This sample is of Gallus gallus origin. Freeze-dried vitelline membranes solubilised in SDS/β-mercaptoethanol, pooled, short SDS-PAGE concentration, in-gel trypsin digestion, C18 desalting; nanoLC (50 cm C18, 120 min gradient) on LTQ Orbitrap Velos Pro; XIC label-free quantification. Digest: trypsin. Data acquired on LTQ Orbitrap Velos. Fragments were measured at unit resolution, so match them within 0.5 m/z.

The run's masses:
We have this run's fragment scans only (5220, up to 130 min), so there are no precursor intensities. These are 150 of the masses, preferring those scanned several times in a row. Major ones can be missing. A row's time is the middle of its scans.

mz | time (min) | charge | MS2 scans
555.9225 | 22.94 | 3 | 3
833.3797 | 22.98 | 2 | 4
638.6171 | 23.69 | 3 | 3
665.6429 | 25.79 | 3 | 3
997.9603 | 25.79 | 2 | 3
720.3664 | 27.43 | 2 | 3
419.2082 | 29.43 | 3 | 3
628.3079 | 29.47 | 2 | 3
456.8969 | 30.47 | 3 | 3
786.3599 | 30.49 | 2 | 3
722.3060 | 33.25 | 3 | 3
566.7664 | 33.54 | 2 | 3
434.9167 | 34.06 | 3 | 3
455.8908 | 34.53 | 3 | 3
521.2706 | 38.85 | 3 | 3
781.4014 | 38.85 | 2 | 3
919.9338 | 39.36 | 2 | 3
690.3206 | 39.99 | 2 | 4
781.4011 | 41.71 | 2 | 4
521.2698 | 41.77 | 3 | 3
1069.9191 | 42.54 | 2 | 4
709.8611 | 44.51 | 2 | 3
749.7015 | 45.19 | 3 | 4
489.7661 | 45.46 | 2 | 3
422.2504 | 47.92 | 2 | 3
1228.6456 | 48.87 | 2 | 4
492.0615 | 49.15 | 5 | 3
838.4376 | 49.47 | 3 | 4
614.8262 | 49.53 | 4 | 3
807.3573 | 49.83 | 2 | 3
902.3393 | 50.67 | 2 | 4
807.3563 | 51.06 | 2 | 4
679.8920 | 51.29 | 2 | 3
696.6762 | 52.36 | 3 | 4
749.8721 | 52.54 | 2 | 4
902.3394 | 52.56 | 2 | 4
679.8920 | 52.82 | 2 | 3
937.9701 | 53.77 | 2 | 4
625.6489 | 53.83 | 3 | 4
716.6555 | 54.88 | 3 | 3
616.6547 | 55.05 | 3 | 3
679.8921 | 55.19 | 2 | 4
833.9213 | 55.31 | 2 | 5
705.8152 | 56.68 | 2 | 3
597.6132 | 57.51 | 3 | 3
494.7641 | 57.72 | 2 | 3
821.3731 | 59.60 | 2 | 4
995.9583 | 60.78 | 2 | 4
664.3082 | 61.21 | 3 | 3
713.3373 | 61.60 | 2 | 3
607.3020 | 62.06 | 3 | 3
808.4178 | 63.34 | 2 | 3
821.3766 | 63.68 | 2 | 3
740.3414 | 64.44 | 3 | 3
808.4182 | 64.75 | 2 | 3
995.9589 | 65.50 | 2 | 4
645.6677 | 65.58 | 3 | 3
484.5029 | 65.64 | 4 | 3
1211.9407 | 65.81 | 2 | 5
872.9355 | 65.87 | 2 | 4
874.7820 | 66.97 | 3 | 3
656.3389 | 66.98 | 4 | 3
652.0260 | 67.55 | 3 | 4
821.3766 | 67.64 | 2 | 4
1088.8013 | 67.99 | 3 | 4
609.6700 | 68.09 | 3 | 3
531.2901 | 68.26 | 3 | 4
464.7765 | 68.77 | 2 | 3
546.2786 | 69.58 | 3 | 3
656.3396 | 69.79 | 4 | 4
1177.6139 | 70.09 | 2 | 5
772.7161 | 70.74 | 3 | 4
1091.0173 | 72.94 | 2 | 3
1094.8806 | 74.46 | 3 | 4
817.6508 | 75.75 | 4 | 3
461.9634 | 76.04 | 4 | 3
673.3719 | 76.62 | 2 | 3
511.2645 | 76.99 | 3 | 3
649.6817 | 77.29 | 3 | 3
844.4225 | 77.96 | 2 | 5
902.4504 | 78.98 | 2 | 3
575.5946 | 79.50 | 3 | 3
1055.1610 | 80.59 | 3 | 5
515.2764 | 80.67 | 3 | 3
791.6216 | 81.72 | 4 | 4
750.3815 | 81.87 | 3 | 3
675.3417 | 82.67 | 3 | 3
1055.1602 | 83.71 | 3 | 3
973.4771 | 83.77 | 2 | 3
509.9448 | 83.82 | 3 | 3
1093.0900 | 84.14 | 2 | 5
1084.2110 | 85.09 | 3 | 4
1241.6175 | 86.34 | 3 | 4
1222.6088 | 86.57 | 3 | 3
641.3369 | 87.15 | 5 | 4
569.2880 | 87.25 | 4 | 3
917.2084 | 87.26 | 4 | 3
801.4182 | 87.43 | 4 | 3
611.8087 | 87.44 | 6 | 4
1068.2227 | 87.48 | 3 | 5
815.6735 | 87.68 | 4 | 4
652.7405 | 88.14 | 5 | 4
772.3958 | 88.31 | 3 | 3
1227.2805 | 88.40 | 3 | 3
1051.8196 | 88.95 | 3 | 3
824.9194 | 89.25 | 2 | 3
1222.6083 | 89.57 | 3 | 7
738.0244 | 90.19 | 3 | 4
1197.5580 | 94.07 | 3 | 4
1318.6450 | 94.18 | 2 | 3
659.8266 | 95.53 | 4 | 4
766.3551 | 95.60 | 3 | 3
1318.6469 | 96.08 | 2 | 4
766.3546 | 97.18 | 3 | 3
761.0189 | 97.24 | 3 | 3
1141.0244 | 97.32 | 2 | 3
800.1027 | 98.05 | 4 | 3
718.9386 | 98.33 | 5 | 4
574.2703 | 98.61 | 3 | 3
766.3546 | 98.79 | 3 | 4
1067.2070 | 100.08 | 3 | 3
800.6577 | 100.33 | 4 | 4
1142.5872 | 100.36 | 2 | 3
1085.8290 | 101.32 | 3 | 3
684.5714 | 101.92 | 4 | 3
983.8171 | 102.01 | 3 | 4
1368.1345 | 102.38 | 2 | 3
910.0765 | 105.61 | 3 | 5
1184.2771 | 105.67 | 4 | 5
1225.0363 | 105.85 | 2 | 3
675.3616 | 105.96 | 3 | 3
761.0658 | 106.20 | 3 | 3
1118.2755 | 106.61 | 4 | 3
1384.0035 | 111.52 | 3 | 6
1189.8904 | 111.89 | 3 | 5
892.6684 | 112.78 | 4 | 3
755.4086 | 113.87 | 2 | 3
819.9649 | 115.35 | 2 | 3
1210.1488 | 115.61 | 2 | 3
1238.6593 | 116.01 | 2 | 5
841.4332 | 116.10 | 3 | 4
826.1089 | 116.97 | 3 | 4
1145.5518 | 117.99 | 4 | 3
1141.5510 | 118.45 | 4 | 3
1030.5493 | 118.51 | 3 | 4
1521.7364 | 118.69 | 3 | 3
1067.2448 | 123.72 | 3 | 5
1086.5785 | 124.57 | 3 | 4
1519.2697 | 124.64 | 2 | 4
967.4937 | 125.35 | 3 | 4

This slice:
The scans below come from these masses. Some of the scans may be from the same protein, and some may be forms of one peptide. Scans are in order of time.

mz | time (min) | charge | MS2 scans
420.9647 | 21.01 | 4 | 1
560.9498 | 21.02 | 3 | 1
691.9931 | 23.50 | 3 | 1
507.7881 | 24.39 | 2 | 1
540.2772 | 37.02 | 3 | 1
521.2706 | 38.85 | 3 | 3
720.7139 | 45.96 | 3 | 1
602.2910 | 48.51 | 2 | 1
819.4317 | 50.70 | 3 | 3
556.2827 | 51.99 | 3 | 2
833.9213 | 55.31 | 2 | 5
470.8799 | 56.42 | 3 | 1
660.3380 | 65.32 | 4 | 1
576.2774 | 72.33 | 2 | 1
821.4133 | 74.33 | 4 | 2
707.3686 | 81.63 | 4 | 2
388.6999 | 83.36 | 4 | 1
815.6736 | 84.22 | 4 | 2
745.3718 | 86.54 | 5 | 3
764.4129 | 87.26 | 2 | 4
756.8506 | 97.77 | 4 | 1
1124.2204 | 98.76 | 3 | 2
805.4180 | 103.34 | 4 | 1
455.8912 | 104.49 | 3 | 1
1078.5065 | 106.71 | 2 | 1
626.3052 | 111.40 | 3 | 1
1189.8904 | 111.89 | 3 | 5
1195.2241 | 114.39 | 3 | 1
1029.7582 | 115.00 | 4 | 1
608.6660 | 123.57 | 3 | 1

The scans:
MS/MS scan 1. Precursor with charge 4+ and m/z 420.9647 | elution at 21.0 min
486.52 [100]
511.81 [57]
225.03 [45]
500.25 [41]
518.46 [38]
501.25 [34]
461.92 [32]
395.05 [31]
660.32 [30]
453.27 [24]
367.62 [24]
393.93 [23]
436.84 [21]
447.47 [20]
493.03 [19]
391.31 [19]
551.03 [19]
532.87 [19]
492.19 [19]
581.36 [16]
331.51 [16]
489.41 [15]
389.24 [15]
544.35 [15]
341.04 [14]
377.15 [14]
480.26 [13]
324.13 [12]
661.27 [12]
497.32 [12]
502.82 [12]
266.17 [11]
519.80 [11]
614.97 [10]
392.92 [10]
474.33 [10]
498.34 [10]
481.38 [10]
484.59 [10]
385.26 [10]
Fragment annotation: 225.03: b2; 266.17: y2-H2O; 324.13: b3; 436.84: y7++; 453.27: b4; 461.92: b8++; 486.52: y12+++; 500.25: y4; 551.03: y9++; 581.36: b5; 614.97: y10++; 660.32: y5; 661.27: y5 13C
Putative IDs:
  SHVEKVELVC[+57.0215]SEHK, probability 99%
Source protein: Mucin-5B (MUC5B, Q98UI9)

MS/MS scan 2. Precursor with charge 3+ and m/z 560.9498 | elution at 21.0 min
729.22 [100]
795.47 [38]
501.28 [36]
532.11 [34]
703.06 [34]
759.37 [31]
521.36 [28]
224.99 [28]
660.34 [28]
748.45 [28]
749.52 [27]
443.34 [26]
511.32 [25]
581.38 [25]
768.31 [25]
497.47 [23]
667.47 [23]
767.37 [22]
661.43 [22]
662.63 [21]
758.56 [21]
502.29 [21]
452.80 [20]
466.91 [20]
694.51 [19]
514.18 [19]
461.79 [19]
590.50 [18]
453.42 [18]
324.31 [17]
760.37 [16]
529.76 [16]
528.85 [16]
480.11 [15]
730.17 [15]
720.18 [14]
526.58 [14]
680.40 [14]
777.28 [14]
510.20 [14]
Same neutral mass as scan 1, in a different charge state and at about the same time. The peaks in common include that scan's b2, b3, b5, b8++ and y5.
Fragment annotation: 224.99: b2; 324.31: b3; 461.79: b8++; 501.28: y8++; 511.32: b9++; 532.11: y13+++; 581.38: b5; 660.34: y5; 680.40: b6; 729.22: y12++; 759.37: y6; 760.37: y6 13C
Putative IDs:
  SHVEKVELVC[+57.0215]SEHK, probability 99%
Source protein: Mucin-5B (MUC5B, Q98UI9)

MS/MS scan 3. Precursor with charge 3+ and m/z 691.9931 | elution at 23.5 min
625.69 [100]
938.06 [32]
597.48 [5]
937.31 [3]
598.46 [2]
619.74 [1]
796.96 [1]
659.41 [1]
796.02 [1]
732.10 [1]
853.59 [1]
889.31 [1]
Fragment annotation: 597.48: y10++; 625.69: y17+++; 937.31: y17++
Putative IDs:
  VTPADQGPDPQNKAC[+57.0215]SFNK, probability 90%
Source protein: Zona pellucida sperm-binding protein 3 (ZP3, P79762)

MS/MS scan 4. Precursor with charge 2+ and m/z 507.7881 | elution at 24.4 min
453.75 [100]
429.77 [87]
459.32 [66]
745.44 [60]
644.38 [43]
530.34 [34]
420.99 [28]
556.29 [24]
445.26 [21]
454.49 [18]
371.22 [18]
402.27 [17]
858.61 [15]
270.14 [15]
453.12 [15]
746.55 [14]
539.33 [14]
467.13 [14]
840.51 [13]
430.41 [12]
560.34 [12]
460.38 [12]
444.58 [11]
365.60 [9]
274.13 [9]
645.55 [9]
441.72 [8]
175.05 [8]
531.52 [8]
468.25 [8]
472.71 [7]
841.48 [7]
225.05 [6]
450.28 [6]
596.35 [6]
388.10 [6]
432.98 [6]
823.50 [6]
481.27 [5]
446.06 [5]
Fragment annotation: 175.05: y1; 270.14: b3; 274.13: y2; 371.22: b4; 402.27: y4; 429.77: y9++; 459.32: y5; 460.38: y5 13C; 530.34: y6; 531.52: y6 13C; 539.33: b6-NH3; 556.29: b6; 596.35: b7-NH3; 644.38: y7; 645.55: y7 13C; 745.44: y8; 746.55: y8 13C; 823.50: b10-NH3; 840.51: b10; 858.61: y9
Putative IDs:
  GVITNAGGAVR, probability 99%
Source protein: Cochlin (COCH, O42163)

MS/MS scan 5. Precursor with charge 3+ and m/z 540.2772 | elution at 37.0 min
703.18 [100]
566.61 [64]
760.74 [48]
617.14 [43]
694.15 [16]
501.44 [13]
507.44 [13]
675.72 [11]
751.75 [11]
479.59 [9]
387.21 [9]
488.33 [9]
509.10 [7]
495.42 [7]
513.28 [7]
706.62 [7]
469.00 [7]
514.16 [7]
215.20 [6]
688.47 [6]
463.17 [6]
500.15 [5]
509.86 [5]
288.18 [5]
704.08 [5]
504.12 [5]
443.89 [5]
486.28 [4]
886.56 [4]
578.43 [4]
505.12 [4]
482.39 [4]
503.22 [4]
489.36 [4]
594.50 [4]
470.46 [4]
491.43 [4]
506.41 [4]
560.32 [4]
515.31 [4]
Fragment annotation: 215.20: b2; 387.21: b3; 443.89: y7++; 479.59: y8++; 488.33: b4; 501.44: y13-H2O+++; 507.44: y4-H2O or y13+++; 566.61: y10++; 617.14: y11++; 694.15: y12-H2O++; 703.18: y12++; 751.75: y13-H2O++ or y13-NH3++; 760.74: y13++; 886.56: y7
Putative IDs:
  VDD[+57.0215]TSSAFITPRPR, probability 40%
Source protein: Zona pellucida sperm-binding protein 3 (ZP3, P79762), if the peptide is right

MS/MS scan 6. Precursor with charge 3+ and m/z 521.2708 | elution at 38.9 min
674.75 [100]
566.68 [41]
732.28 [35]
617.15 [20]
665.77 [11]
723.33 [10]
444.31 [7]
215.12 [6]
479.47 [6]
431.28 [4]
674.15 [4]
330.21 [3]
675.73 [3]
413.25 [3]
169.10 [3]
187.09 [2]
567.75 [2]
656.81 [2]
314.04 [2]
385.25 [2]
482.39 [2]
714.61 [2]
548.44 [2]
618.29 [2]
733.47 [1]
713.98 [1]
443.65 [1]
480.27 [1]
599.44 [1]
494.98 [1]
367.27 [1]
Fragment annotation: 187.09: a2; 215.12: b2; 330.21: b3; 413.25: b4-H2O; 431.28: b4; 479.47: y8++; 566.68: y10++; 617.15: y11++; 665.77: y12-H2O++ or y12-NH3++; 674.75: y12++; 723.33: y13-H2O++ or y13-NH3++; 732.28: y13++
Putative IDs:
  VDDTSSAFITPRPR, probability 99%
Source protein: Zona pellucida sperm-binding protein 3 (ZP3, P79762)

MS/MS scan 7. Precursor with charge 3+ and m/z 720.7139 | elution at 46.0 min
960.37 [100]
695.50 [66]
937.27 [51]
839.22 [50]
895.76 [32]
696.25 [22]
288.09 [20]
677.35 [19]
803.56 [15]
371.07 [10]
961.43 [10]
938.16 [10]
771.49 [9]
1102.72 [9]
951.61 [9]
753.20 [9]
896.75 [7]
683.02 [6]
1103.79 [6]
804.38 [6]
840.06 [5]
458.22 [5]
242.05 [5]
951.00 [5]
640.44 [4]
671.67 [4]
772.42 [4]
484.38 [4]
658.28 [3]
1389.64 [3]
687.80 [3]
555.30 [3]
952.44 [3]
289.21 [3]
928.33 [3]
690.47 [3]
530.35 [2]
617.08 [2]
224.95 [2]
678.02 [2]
Fragment annotation: 224.95: b2-NH3; 242.05: b2; 288.09: y2; 371.07: b3; 555.30: b5; 640.44: y17+++; 677.35: y18-H2O+++ or y18-NH3+++; 683.02: y18+++; 695.50: y12++; 753.20: b7-H2O or y13++; 771.49: b7; 772.42: b7 13C; 803.56: y14++; 839.22: y15++; 895.76: y16++; 937.27: b17++; 951.00: y17-H2O++; 960.37: y17++; 1389.64: y12
Putative IDs:
  IQEIATDPGAEKNYKVDLR, probability 90%
Source protein: Mucin-5B (MUC5B, Q98UI9)

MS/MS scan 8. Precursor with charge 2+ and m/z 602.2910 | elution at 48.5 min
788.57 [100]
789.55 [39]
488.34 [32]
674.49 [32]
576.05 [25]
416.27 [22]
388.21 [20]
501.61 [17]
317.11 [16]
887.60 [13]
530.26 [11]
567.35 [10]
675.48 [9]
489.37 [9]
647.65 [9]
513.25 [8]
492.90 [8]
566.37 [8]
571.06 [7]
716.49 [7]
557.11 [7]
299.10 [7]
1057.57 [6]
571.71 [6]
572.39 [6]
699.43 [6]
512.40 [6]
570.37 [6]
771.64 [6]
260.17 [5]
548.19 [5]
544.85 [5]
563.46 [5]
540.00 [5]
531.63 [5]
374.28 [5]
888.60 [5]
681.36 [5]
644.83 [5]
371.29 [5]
Fragment annotation: 260.17: y2; 299.10: b3-H2O; 317.11: b3; 374.28: y3; 388.21: a4; 416.27: b4; 488.34: y4; 489.37: y4 13C; 501.61: y8++; 512.40: b5-H2O; 513.25: b5-NH3; 530.26: b5; 544.85: y9++; 674.49: y5; 675.48: y5 13C; 699.43: b6-NH3; 716.49: b6; 788.57: y6; 789.55: y6 13C; 887.60: y7; 888.60: y7 13C; 1057.57: b9
Putative IDs:
  DSNVNWNNLK, probability 99%
Source protein: Ovotransferrin (P02789)

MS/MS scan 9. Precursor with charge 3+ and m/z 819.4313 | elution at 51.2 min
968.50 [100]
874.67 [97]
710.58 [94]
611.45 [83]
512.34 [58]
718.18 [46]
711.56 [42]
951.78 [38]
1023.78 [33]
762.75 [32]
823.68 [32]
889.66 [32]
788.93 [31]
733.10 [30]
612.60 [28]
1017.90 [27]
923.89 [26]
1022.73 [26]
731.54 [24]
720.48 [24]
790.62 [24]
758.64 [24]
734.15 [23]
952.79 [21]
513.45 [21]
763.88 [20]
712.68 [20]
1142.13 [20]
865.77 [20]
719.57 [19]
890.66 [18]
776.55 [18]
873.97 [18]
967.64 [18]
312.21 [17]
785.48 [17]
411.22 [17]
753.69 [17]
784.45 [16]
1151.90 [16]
Fragment annotation: 312.21: y2; 411.22: y3; 512.34: y4; 513.45: y4 13C; 611.45: y5; 612.60: y5 13C; 710.58: y6; 711.56: y6 13C; 718.18: b14++; 719.57: b8; 720.48: y12++ or y19+++; 753.69: b15++; 784.45: y13++; 790.62: b9; 823.68: y7; 873.97: b17++; 889.66: b10; 890.66: b10 13C; 923.89: b18++; 951.78: y8; 952.79: y8 13C; 967.64: y17++; 1017.90: b11; 1022.73: y9; 1023.78: b20++; 1151.90: y10
Putative IDs:
  AVAGSHPVAVQC[+57.0215]QEAQLVVTVHR, probability 99%
Source protein: Zona pellucida sperm-binding protein 3 (ZP3, P79762)

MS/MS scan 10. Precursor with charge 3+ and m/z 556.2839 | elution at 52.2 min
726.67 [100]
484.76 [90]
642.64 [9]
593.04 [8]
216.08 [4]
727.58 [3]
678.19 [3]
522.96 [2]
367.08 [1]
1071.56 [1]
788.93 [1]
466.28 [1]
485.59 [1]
Fragment annotation: 216.08: b2; 484.76: y12+++; 593.04: y9++; 642.64: y10++; 678.19: y11++; 726.67: y12++; 1071.56: y8
Putative IDs:
  TNPAVIPIEC[+57.0215]HYPR, probability 90%
Source protein: Zona pellucida sperm-binding protein 3 (ZP3, P79762)

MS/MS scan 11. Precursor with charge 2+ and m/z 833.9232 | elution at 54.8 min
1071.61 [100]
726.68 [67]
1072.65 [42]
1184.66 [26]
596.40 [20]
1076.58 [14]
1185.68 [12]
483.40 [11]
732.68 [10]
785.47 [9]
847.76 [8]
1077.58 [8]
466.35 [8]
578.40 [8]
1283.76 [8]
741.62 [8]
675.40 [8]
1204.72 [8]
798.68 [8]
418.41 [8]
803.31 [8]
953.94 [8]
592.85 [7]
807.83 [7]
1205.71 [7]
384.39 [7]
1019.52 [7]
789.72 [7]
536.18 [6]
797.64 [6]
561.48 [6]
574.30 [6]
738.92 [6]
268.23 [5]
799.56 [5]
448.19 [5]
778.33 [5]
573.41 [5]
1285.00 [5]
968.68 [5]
The same neutral mass as scan 10, in a different charge state, but 3 min later. Shared peaks include that scan's y8, y9++ and y12++.
Fragment annotation: 384.39: b4; 418.41: y3-NH3; 466.35: b5-NH3; 483.40: b5; 578.40: b6-H2O; 592.85: y9++; 596.40: b6; 675.40: b7-H2O; 726.68: y12++; 1071.61: y8; 1072.65: y8 13C; 1184.66: y9; 1185.68: y9 13C; 1204.72: a11; 1283.76: y10
Putative IDs:
  TNPAVIPIEC[+57.0215]HYPR, probability 90%
Source protein: Zona pellucida sperm-binding protein 3 (ZP3, P79762)

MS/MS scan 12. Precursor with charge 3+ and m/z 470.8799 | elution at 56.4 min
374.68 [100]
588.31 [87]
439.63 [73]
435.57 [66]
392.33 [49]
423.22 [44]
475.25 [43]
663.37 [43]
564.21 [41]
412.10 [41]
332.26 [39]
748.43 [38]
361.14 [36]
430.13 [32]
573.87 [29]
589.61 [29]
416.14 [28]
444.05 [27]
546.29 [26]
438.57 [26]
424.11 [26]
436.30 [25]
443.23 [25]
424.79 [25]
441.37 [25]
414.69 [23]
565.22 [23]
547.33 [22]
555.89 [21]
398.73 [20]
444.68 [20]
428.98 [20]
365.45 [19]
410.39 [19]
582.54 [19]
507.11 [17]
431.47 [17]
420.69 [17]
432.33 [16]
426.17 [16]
Fragment annotation: 332.26: b7++; 361.14: y2; 412.10: b8++; 436.30: b4; 475.25: y3; 507.11: b5; 564.21: b6; 582.54: y10++; 588.31: y4; 663.37: b7; 748.43: y5
Putative IDs:
  SC[+57.0215]STAGVC[+57.0215]INWR, probability 99%
Source protein: Mucin-5B (MUC5B, Q98UI9)

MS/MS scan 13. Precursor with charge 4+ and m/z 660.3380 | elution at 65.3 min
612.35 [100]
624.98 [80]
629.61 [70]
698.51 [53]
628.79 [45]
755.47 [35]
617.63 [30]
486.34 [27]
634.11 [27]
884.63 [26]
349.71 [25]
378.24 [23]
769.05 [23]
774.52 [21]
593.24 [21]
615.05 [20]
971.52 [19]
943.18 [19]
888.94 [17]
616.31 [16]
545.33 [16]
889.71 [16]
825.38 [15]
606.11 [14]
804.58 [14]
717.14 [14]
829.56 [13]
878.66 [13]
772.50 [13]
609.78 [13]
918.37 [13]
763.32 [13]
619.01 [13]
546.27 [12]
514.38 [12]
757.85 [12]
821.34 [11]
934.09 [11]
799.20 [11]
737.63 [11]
Fragment annotation: 486.34: y4; 617.63: b5; 628.79: b16+++ or b10++; 698.51: y6; 755.47: y7; 821.34: b14++; 878.66: b7 or b15++
Putative IDs:
  NLIYITC[+57.0215]HLKVTP[+15.9949]ADQGPDPQNK, probability 20%
  NLIYITC[+57.0215]H[+15.9949]LKVTPADQGPDPQNK, probability 10%
Too few site-determining ions to place the modification firmly.
Source protein: Zona pellucida sperm-binding protein 3 (ZP3, P79762), if the peptide is right

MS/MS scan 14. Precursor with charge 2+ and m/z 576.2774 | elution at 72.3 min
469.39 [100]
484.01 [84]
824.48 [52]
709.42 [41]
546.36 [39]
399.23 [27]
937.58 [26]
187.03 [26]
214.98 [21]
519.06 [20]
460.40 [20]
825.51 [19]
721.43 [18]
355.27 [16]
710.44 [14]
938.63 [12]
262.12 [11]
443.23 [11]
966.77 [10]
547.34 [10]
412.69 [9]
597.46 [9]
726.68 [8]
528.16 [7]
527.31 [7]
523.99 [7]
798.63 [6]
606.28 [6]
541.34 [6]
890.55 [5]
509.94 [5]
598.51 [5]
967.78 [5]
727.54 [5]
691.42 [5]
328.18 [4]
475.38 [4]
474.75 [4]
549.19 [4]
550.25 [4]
Fragment annotation: 187.03: a2; 214.98: b2; 262.12: y2; 328.18: b3; 355.27: y5++; 399.23: y3; 412.69: y6++; 443.23: b4; 460.40: y7-H2O++; 469.39: y7++; 509.94: y8-H2O++; 519.06: y8++; 528.16: y4-H2O; 546.36: y4; 547.34: y4 13C; 606.28: b5; 691.42: y5-H2O; 709.42: y5; 710.44: y5 13C; 824.48: y6; 825.51: y6 13C; 890.55: b7; 937.58: y7; 938.63: y7 13C
Putative IDs:
  DVLDYFHSR, probability 99%
Source protein: Retinoic acid receptor responder protein 2 (A0A0K0PUH6)

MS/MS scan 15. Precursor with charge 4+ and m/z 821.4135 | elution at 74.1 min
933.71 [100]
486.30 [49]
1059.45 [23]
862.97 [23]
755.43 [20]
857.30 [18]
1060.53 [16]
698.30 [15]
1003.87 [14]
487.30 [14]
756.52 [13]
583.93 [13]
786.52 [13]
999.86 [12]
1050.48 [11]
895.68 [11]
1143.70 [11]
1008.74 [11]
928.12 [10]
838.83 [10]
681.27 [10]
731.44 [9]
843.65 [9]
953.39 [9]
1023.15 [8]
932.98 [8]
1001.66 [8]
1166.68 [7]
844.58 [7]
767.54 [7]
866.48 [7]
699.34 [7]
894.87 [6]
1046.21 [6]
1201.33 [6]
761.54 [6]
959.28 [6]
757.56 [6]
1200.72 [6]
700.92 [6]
Fragment annotation: 486.30: y4; 487.30: y4 13C; 583.93: y11++; 698.30: y6; 699.34: y6 13C; 755.43: y7; 838.83: b14++; 843.65: b22+++; 866.48: y8-NH3; 953.39: y17++; 1001.66: b9; 1003.87: y18++; 1008.74: b17++; 1059.45: b18++; 1166.68: y11; 1200.72: b21++
Putative IDs:
  FAGDNRNLIYITC[+57.0215]HLKVTPADQGPDPQNK, probability 99%
Source protein: Zona pellucida sperm-binding protein 3 (ZP3, P79762)

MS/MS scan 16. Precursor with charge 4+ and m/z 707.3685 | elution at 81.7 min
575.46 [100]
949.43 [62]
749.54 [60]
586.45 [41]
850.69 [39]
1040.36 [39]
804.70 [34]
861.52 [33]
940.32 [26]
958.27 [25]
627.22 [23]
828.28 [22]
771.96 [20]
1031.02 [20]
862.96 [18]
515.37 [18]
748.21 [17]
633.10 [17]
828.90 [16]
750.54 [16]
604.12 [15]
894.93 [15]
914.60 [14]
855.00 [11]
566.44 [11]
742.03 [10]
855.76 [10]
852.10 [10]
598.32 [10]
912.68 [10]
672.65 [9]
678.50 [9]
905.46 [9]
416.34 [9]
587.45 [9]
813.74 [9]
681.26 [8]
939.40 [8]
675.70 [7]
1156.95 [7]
Fragment annotation: 416.34: y4; 515.37: y5; 586.45: y6; 587.45: y6 13C; 749.54: y7; 750.54: y7 13C; 804.70: b22+++ or b15-H2O++; 813.74: b15++; 828.28: b23+++; 855.00: b16-H2O++; 861.52: b24+++; 905.46: y25+++ or b17-H2O++; 912.68: y8 or y17-H2O++; 914.60: b17++; 958.27: b18++; 1156.95: b21++
Putative IDs:
  LKPIAAEVYEHTEGSTTSYYAVAVVK, probability 90%
Source protein: Ovotransferrin (P02789)

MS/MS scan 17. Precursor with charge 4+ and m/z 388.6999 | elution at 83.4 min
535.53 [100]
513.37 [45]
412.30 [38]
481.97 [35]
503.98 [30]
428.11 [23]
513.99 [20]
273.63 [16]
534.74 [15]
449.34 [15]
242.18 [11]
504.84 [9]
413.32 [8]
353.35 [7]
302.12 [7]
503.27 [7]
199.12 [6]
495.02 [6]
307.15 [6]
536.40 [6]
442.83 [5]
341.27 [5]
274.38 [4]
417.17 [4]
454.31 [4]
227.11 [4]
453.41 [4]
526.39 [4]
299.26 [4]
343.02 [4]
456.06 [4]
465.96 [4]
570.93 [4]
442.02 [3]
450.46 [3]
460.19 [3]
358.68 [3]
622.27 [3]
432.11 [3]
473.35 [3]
Fragment annotation: 227.11: b2; 242.18: b5++; 273.63: y5++; 307.15: y2; 341.27: b3; 412.30: b4; 413.32: b4 13C; 449.34: y4; 450.46: y4 13C; 503.98: b10++; 535.53: y10++; 570.93: y11++; 622.27: b6
Putative IDs:
  LINAADLTLGPAAC[+57.0215]K with an aluminium ion in place of three protons (+23.958 Da); the site is not settled, probability 90%
Source protein: Zona pellucida sperm-binding protein 3 (ZP3, P79762)

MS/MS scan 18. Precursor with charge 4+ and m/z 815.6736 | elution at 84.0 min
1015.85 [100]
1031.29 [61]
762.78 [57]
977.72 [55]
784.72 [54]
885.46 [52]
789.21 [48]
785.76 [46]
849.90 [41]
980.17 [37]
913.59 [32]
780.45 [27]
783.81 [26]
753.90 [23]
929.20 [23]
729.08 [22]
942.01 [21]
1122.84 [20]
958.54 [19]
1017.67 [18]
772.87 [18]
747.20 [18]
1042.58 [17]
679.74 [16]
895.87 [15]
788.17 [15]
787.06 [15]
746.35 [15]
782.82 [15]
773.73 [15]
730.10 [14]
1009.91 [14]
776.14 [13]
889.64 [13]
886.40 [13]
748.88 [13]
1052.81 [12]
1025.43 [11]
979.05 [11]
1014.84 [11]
Fragment annotation: 729.08: y13++; 746.35: b14++; 849.90: y15++; 885.46: y16++; 889.64: b10; 913.59: y24+++; 1017.67: b11
Putative IDs:
  AVAGSHPVAVQC[+57.0215]QE[+57.0215]AQLVVTVHRDLFGTGR, probability 35%
Source protein: Zona pellucida sperm-binding protein 3 (ZP3, P79762), if the peptide is right

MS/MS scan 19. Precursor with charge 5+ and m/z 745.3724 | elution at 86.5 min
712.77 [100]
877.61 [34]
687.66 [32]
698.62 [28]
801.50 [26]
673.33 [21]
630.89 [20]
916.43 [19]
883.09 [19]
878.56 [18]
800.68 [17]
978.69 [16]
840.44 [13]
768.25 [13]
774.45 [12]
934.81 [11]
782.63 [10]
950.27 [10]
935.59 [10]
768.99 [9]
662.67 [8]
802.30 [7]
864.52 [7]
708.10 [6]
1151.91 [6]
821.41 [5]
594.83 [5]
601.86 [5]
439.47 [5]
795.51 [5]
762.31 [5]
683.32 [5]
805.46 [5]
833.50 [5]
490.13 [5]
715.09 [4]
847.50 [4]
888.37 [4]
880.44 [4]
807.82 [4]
Fragment annotation: 439.47: y7++; 774.45: y14++ or b22+++; 840.44: b24+++; 847.50: a8; 877.61: y7; 878.56: y7 13C; 883.09: b25+++; 950.27: y26+++; 978.69: y8 or y17-H2O++
Putative IDs:
  [+57.0215]-HSSLNAAHNTVTFAAGLHEC[+57.0215]GSVVQVTPDTLIYR, probability 15%
  HSSLNAAHNTVTFAAGLH[+57.0215]EC[+57.0215]GSVVQVTPDTLIYR, probability 5%
  HSSLNAAH[+57.0215]NTVTFAAGLHEC[+57.0215]GSVVQVTPDTLIYR, probability 5%
  H[+57.0215]SSLNAAHNTVTFAAGLHEC[+57.0215]GSVVQVTPDTLIYR, probability 5%
Too few site-determining ions to place the modification firmly.
Source protein: Zona pellucida sperm-binding protein 3 (ZP3, P79762), if the peptide is right

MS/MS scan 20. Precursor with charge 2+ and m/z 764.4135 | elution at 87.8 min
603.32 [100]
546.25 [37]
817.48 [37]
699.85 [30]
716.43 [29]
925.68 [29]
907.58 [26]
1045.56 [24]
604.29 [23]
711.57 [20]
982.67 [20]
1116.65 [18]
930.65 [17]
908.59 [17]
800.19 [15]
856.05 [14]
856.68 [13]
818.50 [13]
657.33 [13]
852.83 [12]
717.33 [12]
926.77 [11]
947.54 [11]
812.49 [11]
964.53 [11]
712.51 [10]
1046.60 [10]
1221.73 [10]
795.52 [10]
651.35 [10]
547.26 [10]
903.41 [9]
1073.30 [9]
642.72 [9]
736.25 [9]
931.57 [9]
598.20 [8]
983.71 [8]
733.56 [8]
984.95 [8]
Fragment annotation: 546.25: y5; 547.26: y5 13C; 603.32: y6; 604.29: y6 13C; 651.35: y13++; 711.57: b7; 712.51: b7 13C; 716.43: y7; 717.33: y7 13C; 795.52: b8-NH3; 812.49: b8; 817.48: y8; 818.50: y8 13C; 907.58: b9-H2O; 925.68: b9; 926.77: b9 13C; 930.65: y9; 931.57: y9 13C; 964.53: b10-H2O; 982.67: b10; 983.71: b10 13C; 1045.56: y10; 1046.60: y10 13C; 1116.65: y11; 1221.73: b13
Putative IDs:
  LINAADLTLGPAAC[+57.0215]K, probability 99%
Source protein: Zona pellucida sperm-binding protein 3 (ZP3, P79762)

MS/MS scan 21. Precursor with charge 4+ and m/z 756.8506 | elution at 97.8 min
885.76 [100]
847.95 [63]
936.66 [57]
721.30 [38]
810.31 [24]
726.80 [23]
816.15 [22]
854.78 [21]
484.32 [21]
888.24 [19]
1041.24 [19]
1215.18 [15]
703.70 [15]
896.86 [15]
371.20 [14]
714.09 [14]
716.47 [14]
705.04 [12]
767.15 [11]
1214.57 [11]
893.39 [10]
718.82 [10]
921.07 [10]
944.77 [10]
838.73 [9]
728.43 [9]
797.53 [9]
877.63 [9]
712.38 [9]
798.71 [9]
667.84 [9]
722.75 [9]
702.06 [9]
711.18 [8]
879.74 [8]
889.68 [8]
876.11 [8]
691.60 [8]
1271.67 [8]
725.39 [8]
Fragment annotation: 371.20: y3; 484.32: y4; 797.53: y7; 810.31: b24+++; 885.76: b26+++; 896.86: b18++; 944.77: y8; 1041.24: b21++; 1214.57: b24++ or y11-H2O
Putative IDs:
  ASAWGSHNC[+57.0215]GHGEDAGVVC[+57.0215]AGFAELLPVR, probability 90%
Source protein: Soluble scavenger receptor cysteine-rich domain-containing protein SSC5D (CD163L, A0A8V0XR98)

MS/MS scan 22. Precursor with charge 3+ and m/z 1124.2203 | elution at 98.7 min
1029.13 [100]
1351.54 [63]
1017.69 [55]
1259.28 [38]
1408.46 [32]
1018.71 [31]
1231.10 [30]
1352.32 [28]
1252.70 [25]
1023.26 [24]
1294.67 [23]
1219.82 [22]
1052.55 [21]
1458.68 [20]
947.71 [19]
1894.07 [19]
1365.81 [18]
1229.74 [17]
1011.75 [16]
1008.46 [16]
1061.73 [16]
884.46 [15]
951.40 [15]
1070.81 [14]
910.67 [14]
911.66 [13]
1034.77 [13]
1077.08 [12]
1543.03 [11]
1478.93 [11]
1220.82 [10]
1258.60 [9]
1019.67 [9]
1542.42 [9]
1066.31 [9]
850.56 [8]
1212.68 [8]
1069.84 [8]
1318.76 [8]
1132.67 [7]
Fragment annotation: 884.46: a10; 951.40: y17++; 1008.46: y18++; 1017.69: y9; 1018.71: y9 13C; 1052.55: y30+++; 1132.67: y10; 1219.82: y11; 1220.82: y11 13C; 1258.60: y23++; 1318.76: y12; 1351.54: y25++; 1458.68: y27++; 1542.42: b30++ or y29++
Putative IDs:
  ESAPATINAGTDLDNPKDLEVSDPTETTLSLR, probability 90%
Source protein: Tenascin (TNC, P10039)

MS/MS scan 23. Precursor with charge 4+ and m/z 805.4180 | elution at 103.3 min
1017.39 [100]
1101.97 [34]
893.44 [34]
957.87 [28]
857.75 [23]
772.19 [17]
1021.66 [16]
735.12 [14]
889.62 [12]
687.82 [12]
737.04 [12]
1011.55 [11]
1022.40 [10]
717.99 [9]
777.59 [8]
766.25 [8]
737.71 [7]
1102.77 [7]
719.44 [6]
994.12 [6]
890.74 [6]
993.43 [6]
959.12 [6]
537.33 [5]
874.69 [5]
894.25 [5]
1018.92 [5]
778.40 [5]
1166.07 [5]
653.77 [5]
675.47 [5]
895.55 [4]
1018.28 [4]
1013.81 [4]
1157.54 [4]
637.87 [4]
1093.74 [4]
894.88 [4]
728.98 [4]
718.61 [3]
Fragment annotation: 537.33: y5; 687.82: y12++; 717.99: b14++; 719.44: b8; 735.12: y19+++; 737.04: y13++; 857.75: y15++; 889.62: b10; 890.74: b10 13C; 893.44: y16++; 957.87: y17++; 1021.66: y18++; 1101.97: y19++
Putative IDs:
  AVAGSHPVAVQC[+57.0215]QEAQLVVTVH[+15.9949]RDLFGTGR, probability 35%
Source protein: Zona pellucida sperm-binding protein 3 (ZP3, P79762), if the peptide is right

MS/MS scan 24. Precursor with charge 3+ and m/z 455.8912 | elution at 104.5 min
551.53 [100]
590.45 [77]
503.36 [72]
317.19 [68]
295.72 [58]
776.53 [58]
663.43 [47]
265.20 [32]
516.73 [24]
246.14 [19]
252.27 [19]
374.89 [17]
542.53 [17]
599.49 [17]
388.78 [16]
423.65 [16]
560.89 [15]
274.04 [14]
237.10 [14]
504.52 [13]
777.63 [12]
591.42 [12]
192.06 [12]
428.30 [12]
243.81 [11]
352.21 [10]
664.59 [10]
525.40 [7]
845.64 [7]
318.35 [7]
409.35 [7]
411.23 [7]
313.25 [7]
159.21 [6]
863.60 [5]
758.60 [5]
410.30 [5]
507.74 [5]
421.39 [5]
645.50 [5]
Fragment annotation: 159.21: imm. W; 237.10: a2; 246.14: y2; 252.27: y4++; 265.20: b2; 295.72: y5++; 317.19: y3; 352.21: y6++; 388.78: b6++; 503.36: y4; 504.52: y4 13C; 525.40: b8++; 542.53: y9-H2O++; 551.53: y9++; 560.89: b9++; 590.45: y5; 591.42: y5 13C; 663.43: b5; 664.59: b5 13C; 776.53: b6; 777.63: b6 13C; 863.60: b7
Putative IDs:
  YTPWDISWAAR, probability 99%
Source protein: Zona pellucida sperm-binding protein 3 (ZP3, P79762)

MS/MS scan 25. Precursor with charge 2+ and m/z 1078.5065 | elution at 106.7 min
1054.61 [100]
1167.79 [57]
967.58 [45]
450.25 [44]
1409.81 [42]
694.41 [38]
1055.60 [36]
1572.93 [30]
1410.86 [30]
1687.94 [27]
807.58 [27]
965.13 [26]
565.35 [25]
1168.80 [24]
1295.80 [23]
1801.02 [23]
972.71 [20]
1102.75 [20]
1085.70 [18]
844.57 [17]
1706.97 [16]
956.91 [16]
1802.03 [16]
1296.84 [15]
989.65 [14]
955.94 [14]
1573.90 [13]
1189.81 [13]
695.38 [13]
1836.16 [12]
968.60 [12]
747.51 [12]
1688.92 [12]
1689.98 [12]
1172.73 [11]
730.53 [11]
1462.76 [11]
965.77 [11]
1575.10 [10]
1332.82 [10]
Fragment annotation: 450.25: y4; 565.35: y5; 694.41: y6; 695.38: y6 13C; 730.53: b6-NH3; 747.51: b6; 807.58: y7; 844.57: b7-NH3; 965.13: y16++; 967.58: y8; 968.60: y8 13C; 972.71: b8-NH3; 989.65: b8; 1054.61: y9; 1055.60: y9 13C; 1085.70: b9-NH3; 1102.75: b9; 1167.79: y10; 1168.80: y10 13C; 1172.73: b10-NH3; 1189.81: b10; 1295.80: y11; 1296.84: y11 13C; 1332.82: b11-NH3; 1409.81: y12; 1410.86: y12 13C; 1462.76: b12; 1572.93: y13; 1687.94: y14; 1706.97: b14; 1801.02: y15; 1802.03: y15 13C
Putative IDs:
  NLQLDYNQISC[+57.0215]IEDGAFR, probability 99%
Source protein: Slit homolog 2 protein (SLIT2, A0A8V0YDQ7)

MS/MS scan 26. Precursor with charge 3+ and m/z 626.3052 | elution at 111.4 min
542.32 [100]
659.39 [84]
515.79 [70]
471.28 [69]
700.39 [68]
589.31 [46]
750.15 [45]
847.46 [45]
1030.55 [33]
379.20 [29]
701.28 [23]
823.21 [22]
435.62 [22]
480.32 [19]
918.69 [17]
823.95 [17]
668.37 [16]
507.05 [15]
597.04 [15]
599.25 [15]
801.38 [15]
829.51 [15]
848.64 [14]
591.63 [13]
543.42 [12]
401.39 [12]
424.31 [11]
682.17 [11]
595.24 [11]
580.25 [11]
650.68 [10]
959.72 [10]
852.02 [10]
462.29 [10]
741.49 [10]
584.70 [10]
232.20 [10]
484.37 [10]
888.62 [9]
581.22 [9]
Fragment annotation: 232.20: y2; 379.20: y3; 401.39: b8++; 424.31: y7++; 471.28: b10-H2O++; 480.32: b10++; 515.79: b11++; 542.32: y4; 543.42: y4 13C; 589.31: b12++; 595.24: y11++ or y5-H2O; 599.25: b6-H2O; 659.39: b14-H2O++; 668.37: b14++; 700.39: y6; 701.28: y6 13C; 750.15: b15++; 801.38: b8; 829.51: y7-H2O; 847.46: y7; 848.64: y7 13C; 852.02: b17++; 1030.55: b11
Putative IDs:
  QLGC[+57.0215]GTALSAAFSAYFGR, probability 99%
Source protein: Soluble scavenger receptor cysteine-rich domain-containing protein SSC5D (CD163L, A0A8V0XR98)

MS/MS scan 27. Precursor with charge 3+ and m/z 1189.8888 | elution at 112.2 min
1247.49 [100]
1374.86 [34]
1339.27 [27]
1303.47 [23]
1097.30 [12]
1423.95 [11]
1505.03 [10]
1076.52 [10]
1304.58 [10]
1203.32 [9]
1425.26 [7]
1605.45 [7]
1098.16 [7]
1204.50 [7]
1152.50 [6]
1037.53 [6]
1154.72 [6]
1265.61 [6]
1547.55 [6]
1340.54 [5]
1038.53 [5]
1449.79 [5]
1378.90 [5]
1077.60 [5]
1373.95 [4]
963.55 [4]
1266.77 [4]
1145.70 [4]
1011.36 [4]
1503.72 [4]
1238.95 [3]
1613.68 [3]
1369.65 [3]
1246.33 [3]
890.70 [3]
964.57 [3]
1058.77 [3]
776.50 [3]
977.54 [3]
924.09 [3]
Fragment annotation: 776.50: y7; 924.09: y16++; 963.55: b9; 964.57: b9 13C; 1037.53: y9; 1038.53: y9 13C; 1076.52: b10; 1077.60: b10 13C; 1097.30: y20++; 1152.50: y10; 1154.72: y21++; 1203.32: y22++; 1265.61: y11; 1266.77: y11 13C; 1303.47: y24++; 1423.95: y27++; 1425.26: b27++; 1449.79: y13; 1503.72: y28++; 1505.03: b28++
Putative IDs:
  LFVDSC[+57.0215]VAALSPDGDSSPHYAIIDFNGC[+57.0215]LVDGR, probability 99%
Source protein: Zona pellucida sperm-binding protein 3 (ZP3, P79762)

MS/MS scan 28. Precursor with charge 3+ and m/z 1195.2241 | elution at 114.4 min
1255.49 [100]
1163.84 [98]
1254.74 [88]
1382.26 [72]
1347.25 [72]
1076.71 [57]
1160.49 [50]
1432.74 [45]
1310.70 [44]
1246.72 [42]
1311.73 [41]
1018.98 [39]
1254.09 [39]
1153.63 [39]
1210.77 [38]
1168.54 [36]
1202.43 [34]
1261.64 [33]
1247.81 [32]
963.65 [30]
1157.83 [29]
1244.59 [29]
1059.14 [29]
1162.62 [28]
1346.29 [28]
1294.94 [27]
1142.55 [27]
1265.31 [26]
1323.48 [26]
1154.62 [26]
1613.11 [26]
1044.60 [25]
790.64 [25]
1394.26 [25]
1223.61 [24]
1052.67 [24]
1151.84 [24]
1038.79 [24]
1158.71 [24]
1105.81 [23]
Fragment annotation: none made
Putative IDs: not identified

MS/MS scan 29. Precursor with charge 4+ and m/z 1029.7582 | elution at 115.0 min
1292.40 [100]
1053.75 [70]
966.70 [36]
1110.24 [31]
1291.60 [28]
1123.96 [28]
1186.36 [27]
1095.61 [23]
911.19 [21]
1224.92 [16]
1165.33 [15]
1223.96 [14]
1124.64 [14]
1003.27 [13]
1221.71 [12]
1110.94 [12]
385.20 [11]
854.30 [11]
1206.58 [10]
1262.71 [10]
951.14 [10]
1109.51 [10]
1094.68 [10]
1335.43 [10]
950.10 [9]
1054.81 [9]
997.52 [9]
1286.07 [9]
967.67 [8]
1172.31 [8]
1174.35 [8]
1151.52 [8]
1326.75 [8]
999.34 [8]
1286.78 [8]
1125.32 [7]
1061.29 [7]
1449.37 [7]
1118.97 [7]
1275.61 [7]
Fragment annotation: 385.20: y3; 854.30: y15++; 950.10: b16++; 1061.29: y28+++; 1094.68: y29+++; 1109.51: y20++; 1123.96: y30+++; 1151.52: y10; 1221.71: b10; 1223.96: y32+++; 1262.71: b22++ or y11-H2O; 1275.61: y23++; 1291.60: y34+++
Putative IDs:
  LMSDDWSTERPFTGFQLGDILNIQAEVSTENHVPLR, probability 90%
Source protein: Zona pellucida sperm-binding protein 3 (ZP3, P79762)

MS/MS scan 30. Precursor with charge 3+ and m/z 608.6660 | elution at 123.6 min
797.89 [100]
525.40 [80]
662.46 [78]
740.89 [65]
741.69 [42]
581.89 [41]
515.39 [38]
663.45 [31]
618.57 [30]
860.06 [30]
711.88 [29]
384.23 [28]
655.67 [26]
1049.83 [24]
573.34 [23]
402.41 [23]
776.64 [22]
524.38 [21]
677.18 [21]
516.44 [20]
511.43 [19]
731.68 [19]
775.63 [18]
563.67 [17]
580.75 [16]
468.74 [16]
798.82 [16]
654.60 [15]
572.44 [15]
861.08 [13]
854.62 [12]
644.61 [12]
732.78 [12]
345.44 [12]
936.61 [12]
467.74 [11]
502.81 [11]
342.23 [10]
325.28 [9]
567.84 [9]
Fragment annotation: 325.28: b3-NH3; 342.23: b3; 345.44: y3; 402.41: y4; 468.74: b8++; 515.39: y5; 525.40: b9++; 581.89: b10++; 644.61: y6-H2O; 655.67: b11++; 662.46: y6; 663.45: y6 13C; 711.88: b12++; 731.68: b13-H2O++; 740.89: b13++; 775.63: y7; 936.61: b8; 1049.83: b9
Putative IDs:
  NNLQLLSELLFLGTPK plus an aluminium ion in place of three protons (+23.958 Da), site not determined, probability 90%
Source protein: Slit homolog 2 protein (SLIT2, A0A8V0YDQ7)

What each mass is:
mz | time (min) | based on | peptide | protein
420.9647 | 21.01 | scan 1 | SHVEKVELVC[+57.0215]SEHK | MUC5B
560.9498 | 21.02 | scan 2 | SHVEKVELVC[+57.0215]SEHK | MUC5B
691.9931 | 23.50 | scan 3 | VTPADQGPDPQNKAC[+57.0215]SFNK | ZP3
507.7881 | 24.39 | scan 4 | GVITNAGGAVR | COCH
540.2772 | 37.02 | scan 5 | VDD[+57.0215]TSSAFITPRPR (only a guess) | ZP3, if the peptide is right
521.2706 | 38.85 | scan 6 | VDDTSSAFITPRPR | ZP3
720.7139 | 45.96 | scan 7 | IQEIATDPGAEKNYKVDLR | MUC5B
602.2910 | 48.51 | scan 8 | DSNVNWNNLK | Ovotransferrin (P02789)
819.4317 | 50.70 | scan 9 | AVAGSHPVAVQC[+57.0215]QEAQLVVTVHR | ZP3
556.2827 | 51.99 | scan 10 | TNPAVIPIEC[+57.0215]HYPR | ZP3
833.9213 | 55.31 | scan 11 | TNPAVIPIEC[+57.0215]HYPR | ZP3
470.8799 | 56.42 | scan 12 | SC[+57.0215]STAGVC[+57.0215]INWR | MUC5B
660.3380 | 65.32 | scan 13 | NLIYITC[+57.0215]HLKVTP[+15.9949]ADQGPDPQNK (only a guess) | ZP3, if the peptide is right
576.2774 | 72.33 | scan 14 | DVLDYFHSR | Retinoic acid receptor responder protein 2 (A0A0K0PUH6)
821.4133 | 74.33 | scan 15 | FAGDNRNLIYITC[+57.0215]HLKVTPADQGPDPQNK | ZP3
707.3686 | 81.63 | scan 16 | LKPIAAEVYEHTEGSTTSYYAVAVVK | Ovotransferrin (P02789)
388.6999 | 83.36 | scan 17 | LINAADLTLGPAAC[+57.0215]K with an aluminium ion in place of three protons (+23.958 Da) (unlocalised) | ZP3
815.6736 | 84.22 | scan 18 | AVAGSHPVAVQC[+57.0215]QE[+57.0215]AQLVVTVHRDLFGTGR (only a guess) | ZP3, if the peptide is right
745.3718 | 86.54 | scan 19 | [+57.0215]-HSSLNAAHNTVTFAAGLHEC[+57.0215]GSVVQVTPDTLIYR (only a guess) | ZP3, if the peptide is right
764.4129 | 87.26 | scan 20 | LINAADLTLGPAAC[+57.0215]K | ZP3
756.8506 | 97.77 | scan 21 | ASAWGSHNC[+57.0215]GHGEDAGVVC[+57.0215]AGFAELLPVR | CD163L
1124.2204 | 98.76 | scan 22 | ESAPATINAGTDLDNPKDLEVSDPTETTLSLR | TNC
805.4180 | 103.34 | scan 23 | AVAGSHPVAVQC[+57.0215]QEAQLVVTVH[+15.9949]RDLFGTGR (only a guess) | ZP3, if the peptide is right
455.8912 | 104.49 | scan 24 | YTPWDISWAAR | ZP3
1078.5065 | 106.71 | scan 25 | NLQLDYNQISC[+57.0215]IEDGAFR | SLIT2
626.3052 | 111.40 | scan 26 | QLGC[+57.0215]GTALSAAFSAYFGR | CD163L
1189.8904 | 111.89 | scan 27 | LFVDSC[+57.0215]VAALSPDGDSSPHYAIIDFNGC[+57.0215]LVDGR | ZP3
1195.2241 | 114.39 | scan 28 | not assigned | -
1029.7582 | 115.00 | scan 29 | LMSDDWSTERPFTGFQLGDILNIQAEVSTENHVPLR | ZP3
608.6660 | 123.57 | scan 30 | NNLQLLSELLFLGTPK plus an aluminium ion in place of three protons (+23.958 Da), site not determined | SLIT2

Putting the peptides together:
- Scans 1, 2, 7 and 12: 3 peptides of Mucin-5B (MUC5B, Q98UI9). These scans cover residues 941-959, 1105-1116 and 2071-2084 of its 2108 residues.
- Scans 3, 6, 9, 10, 11, 15, 17, 20, 24, 27 and 29: 9 peptides of Zona pellucida sperm-binding protein 3 (ZP3, P79762). These scans cover residues 21-31, 47-69, 77-91, 143-156, 188-270 and 283-317 of its 437 residues. Scans 5, 13, 18, 19 and 23 may belong here too.
- Scans 8 and 16: 2 peptides of Ovotransferrin (P02789). These scans cover residues 93-118 and 459-468 of its 705 residues.
- Scans 21 and 26: 2 peptides of Soluble scavenger receptor cysteine-rich domain-containing protein SSC5D (CD163L, A0A8V0XR98). These scans cover residues 193-210 and 342-370 of its 1012 residues.
- Scans 25 and 30: 2 peptides of Slit homolog 2 protein (SLIT2, A0A8V0YDQ7). These scans cover residues 112-127 and 154-171 of its 1513 residues.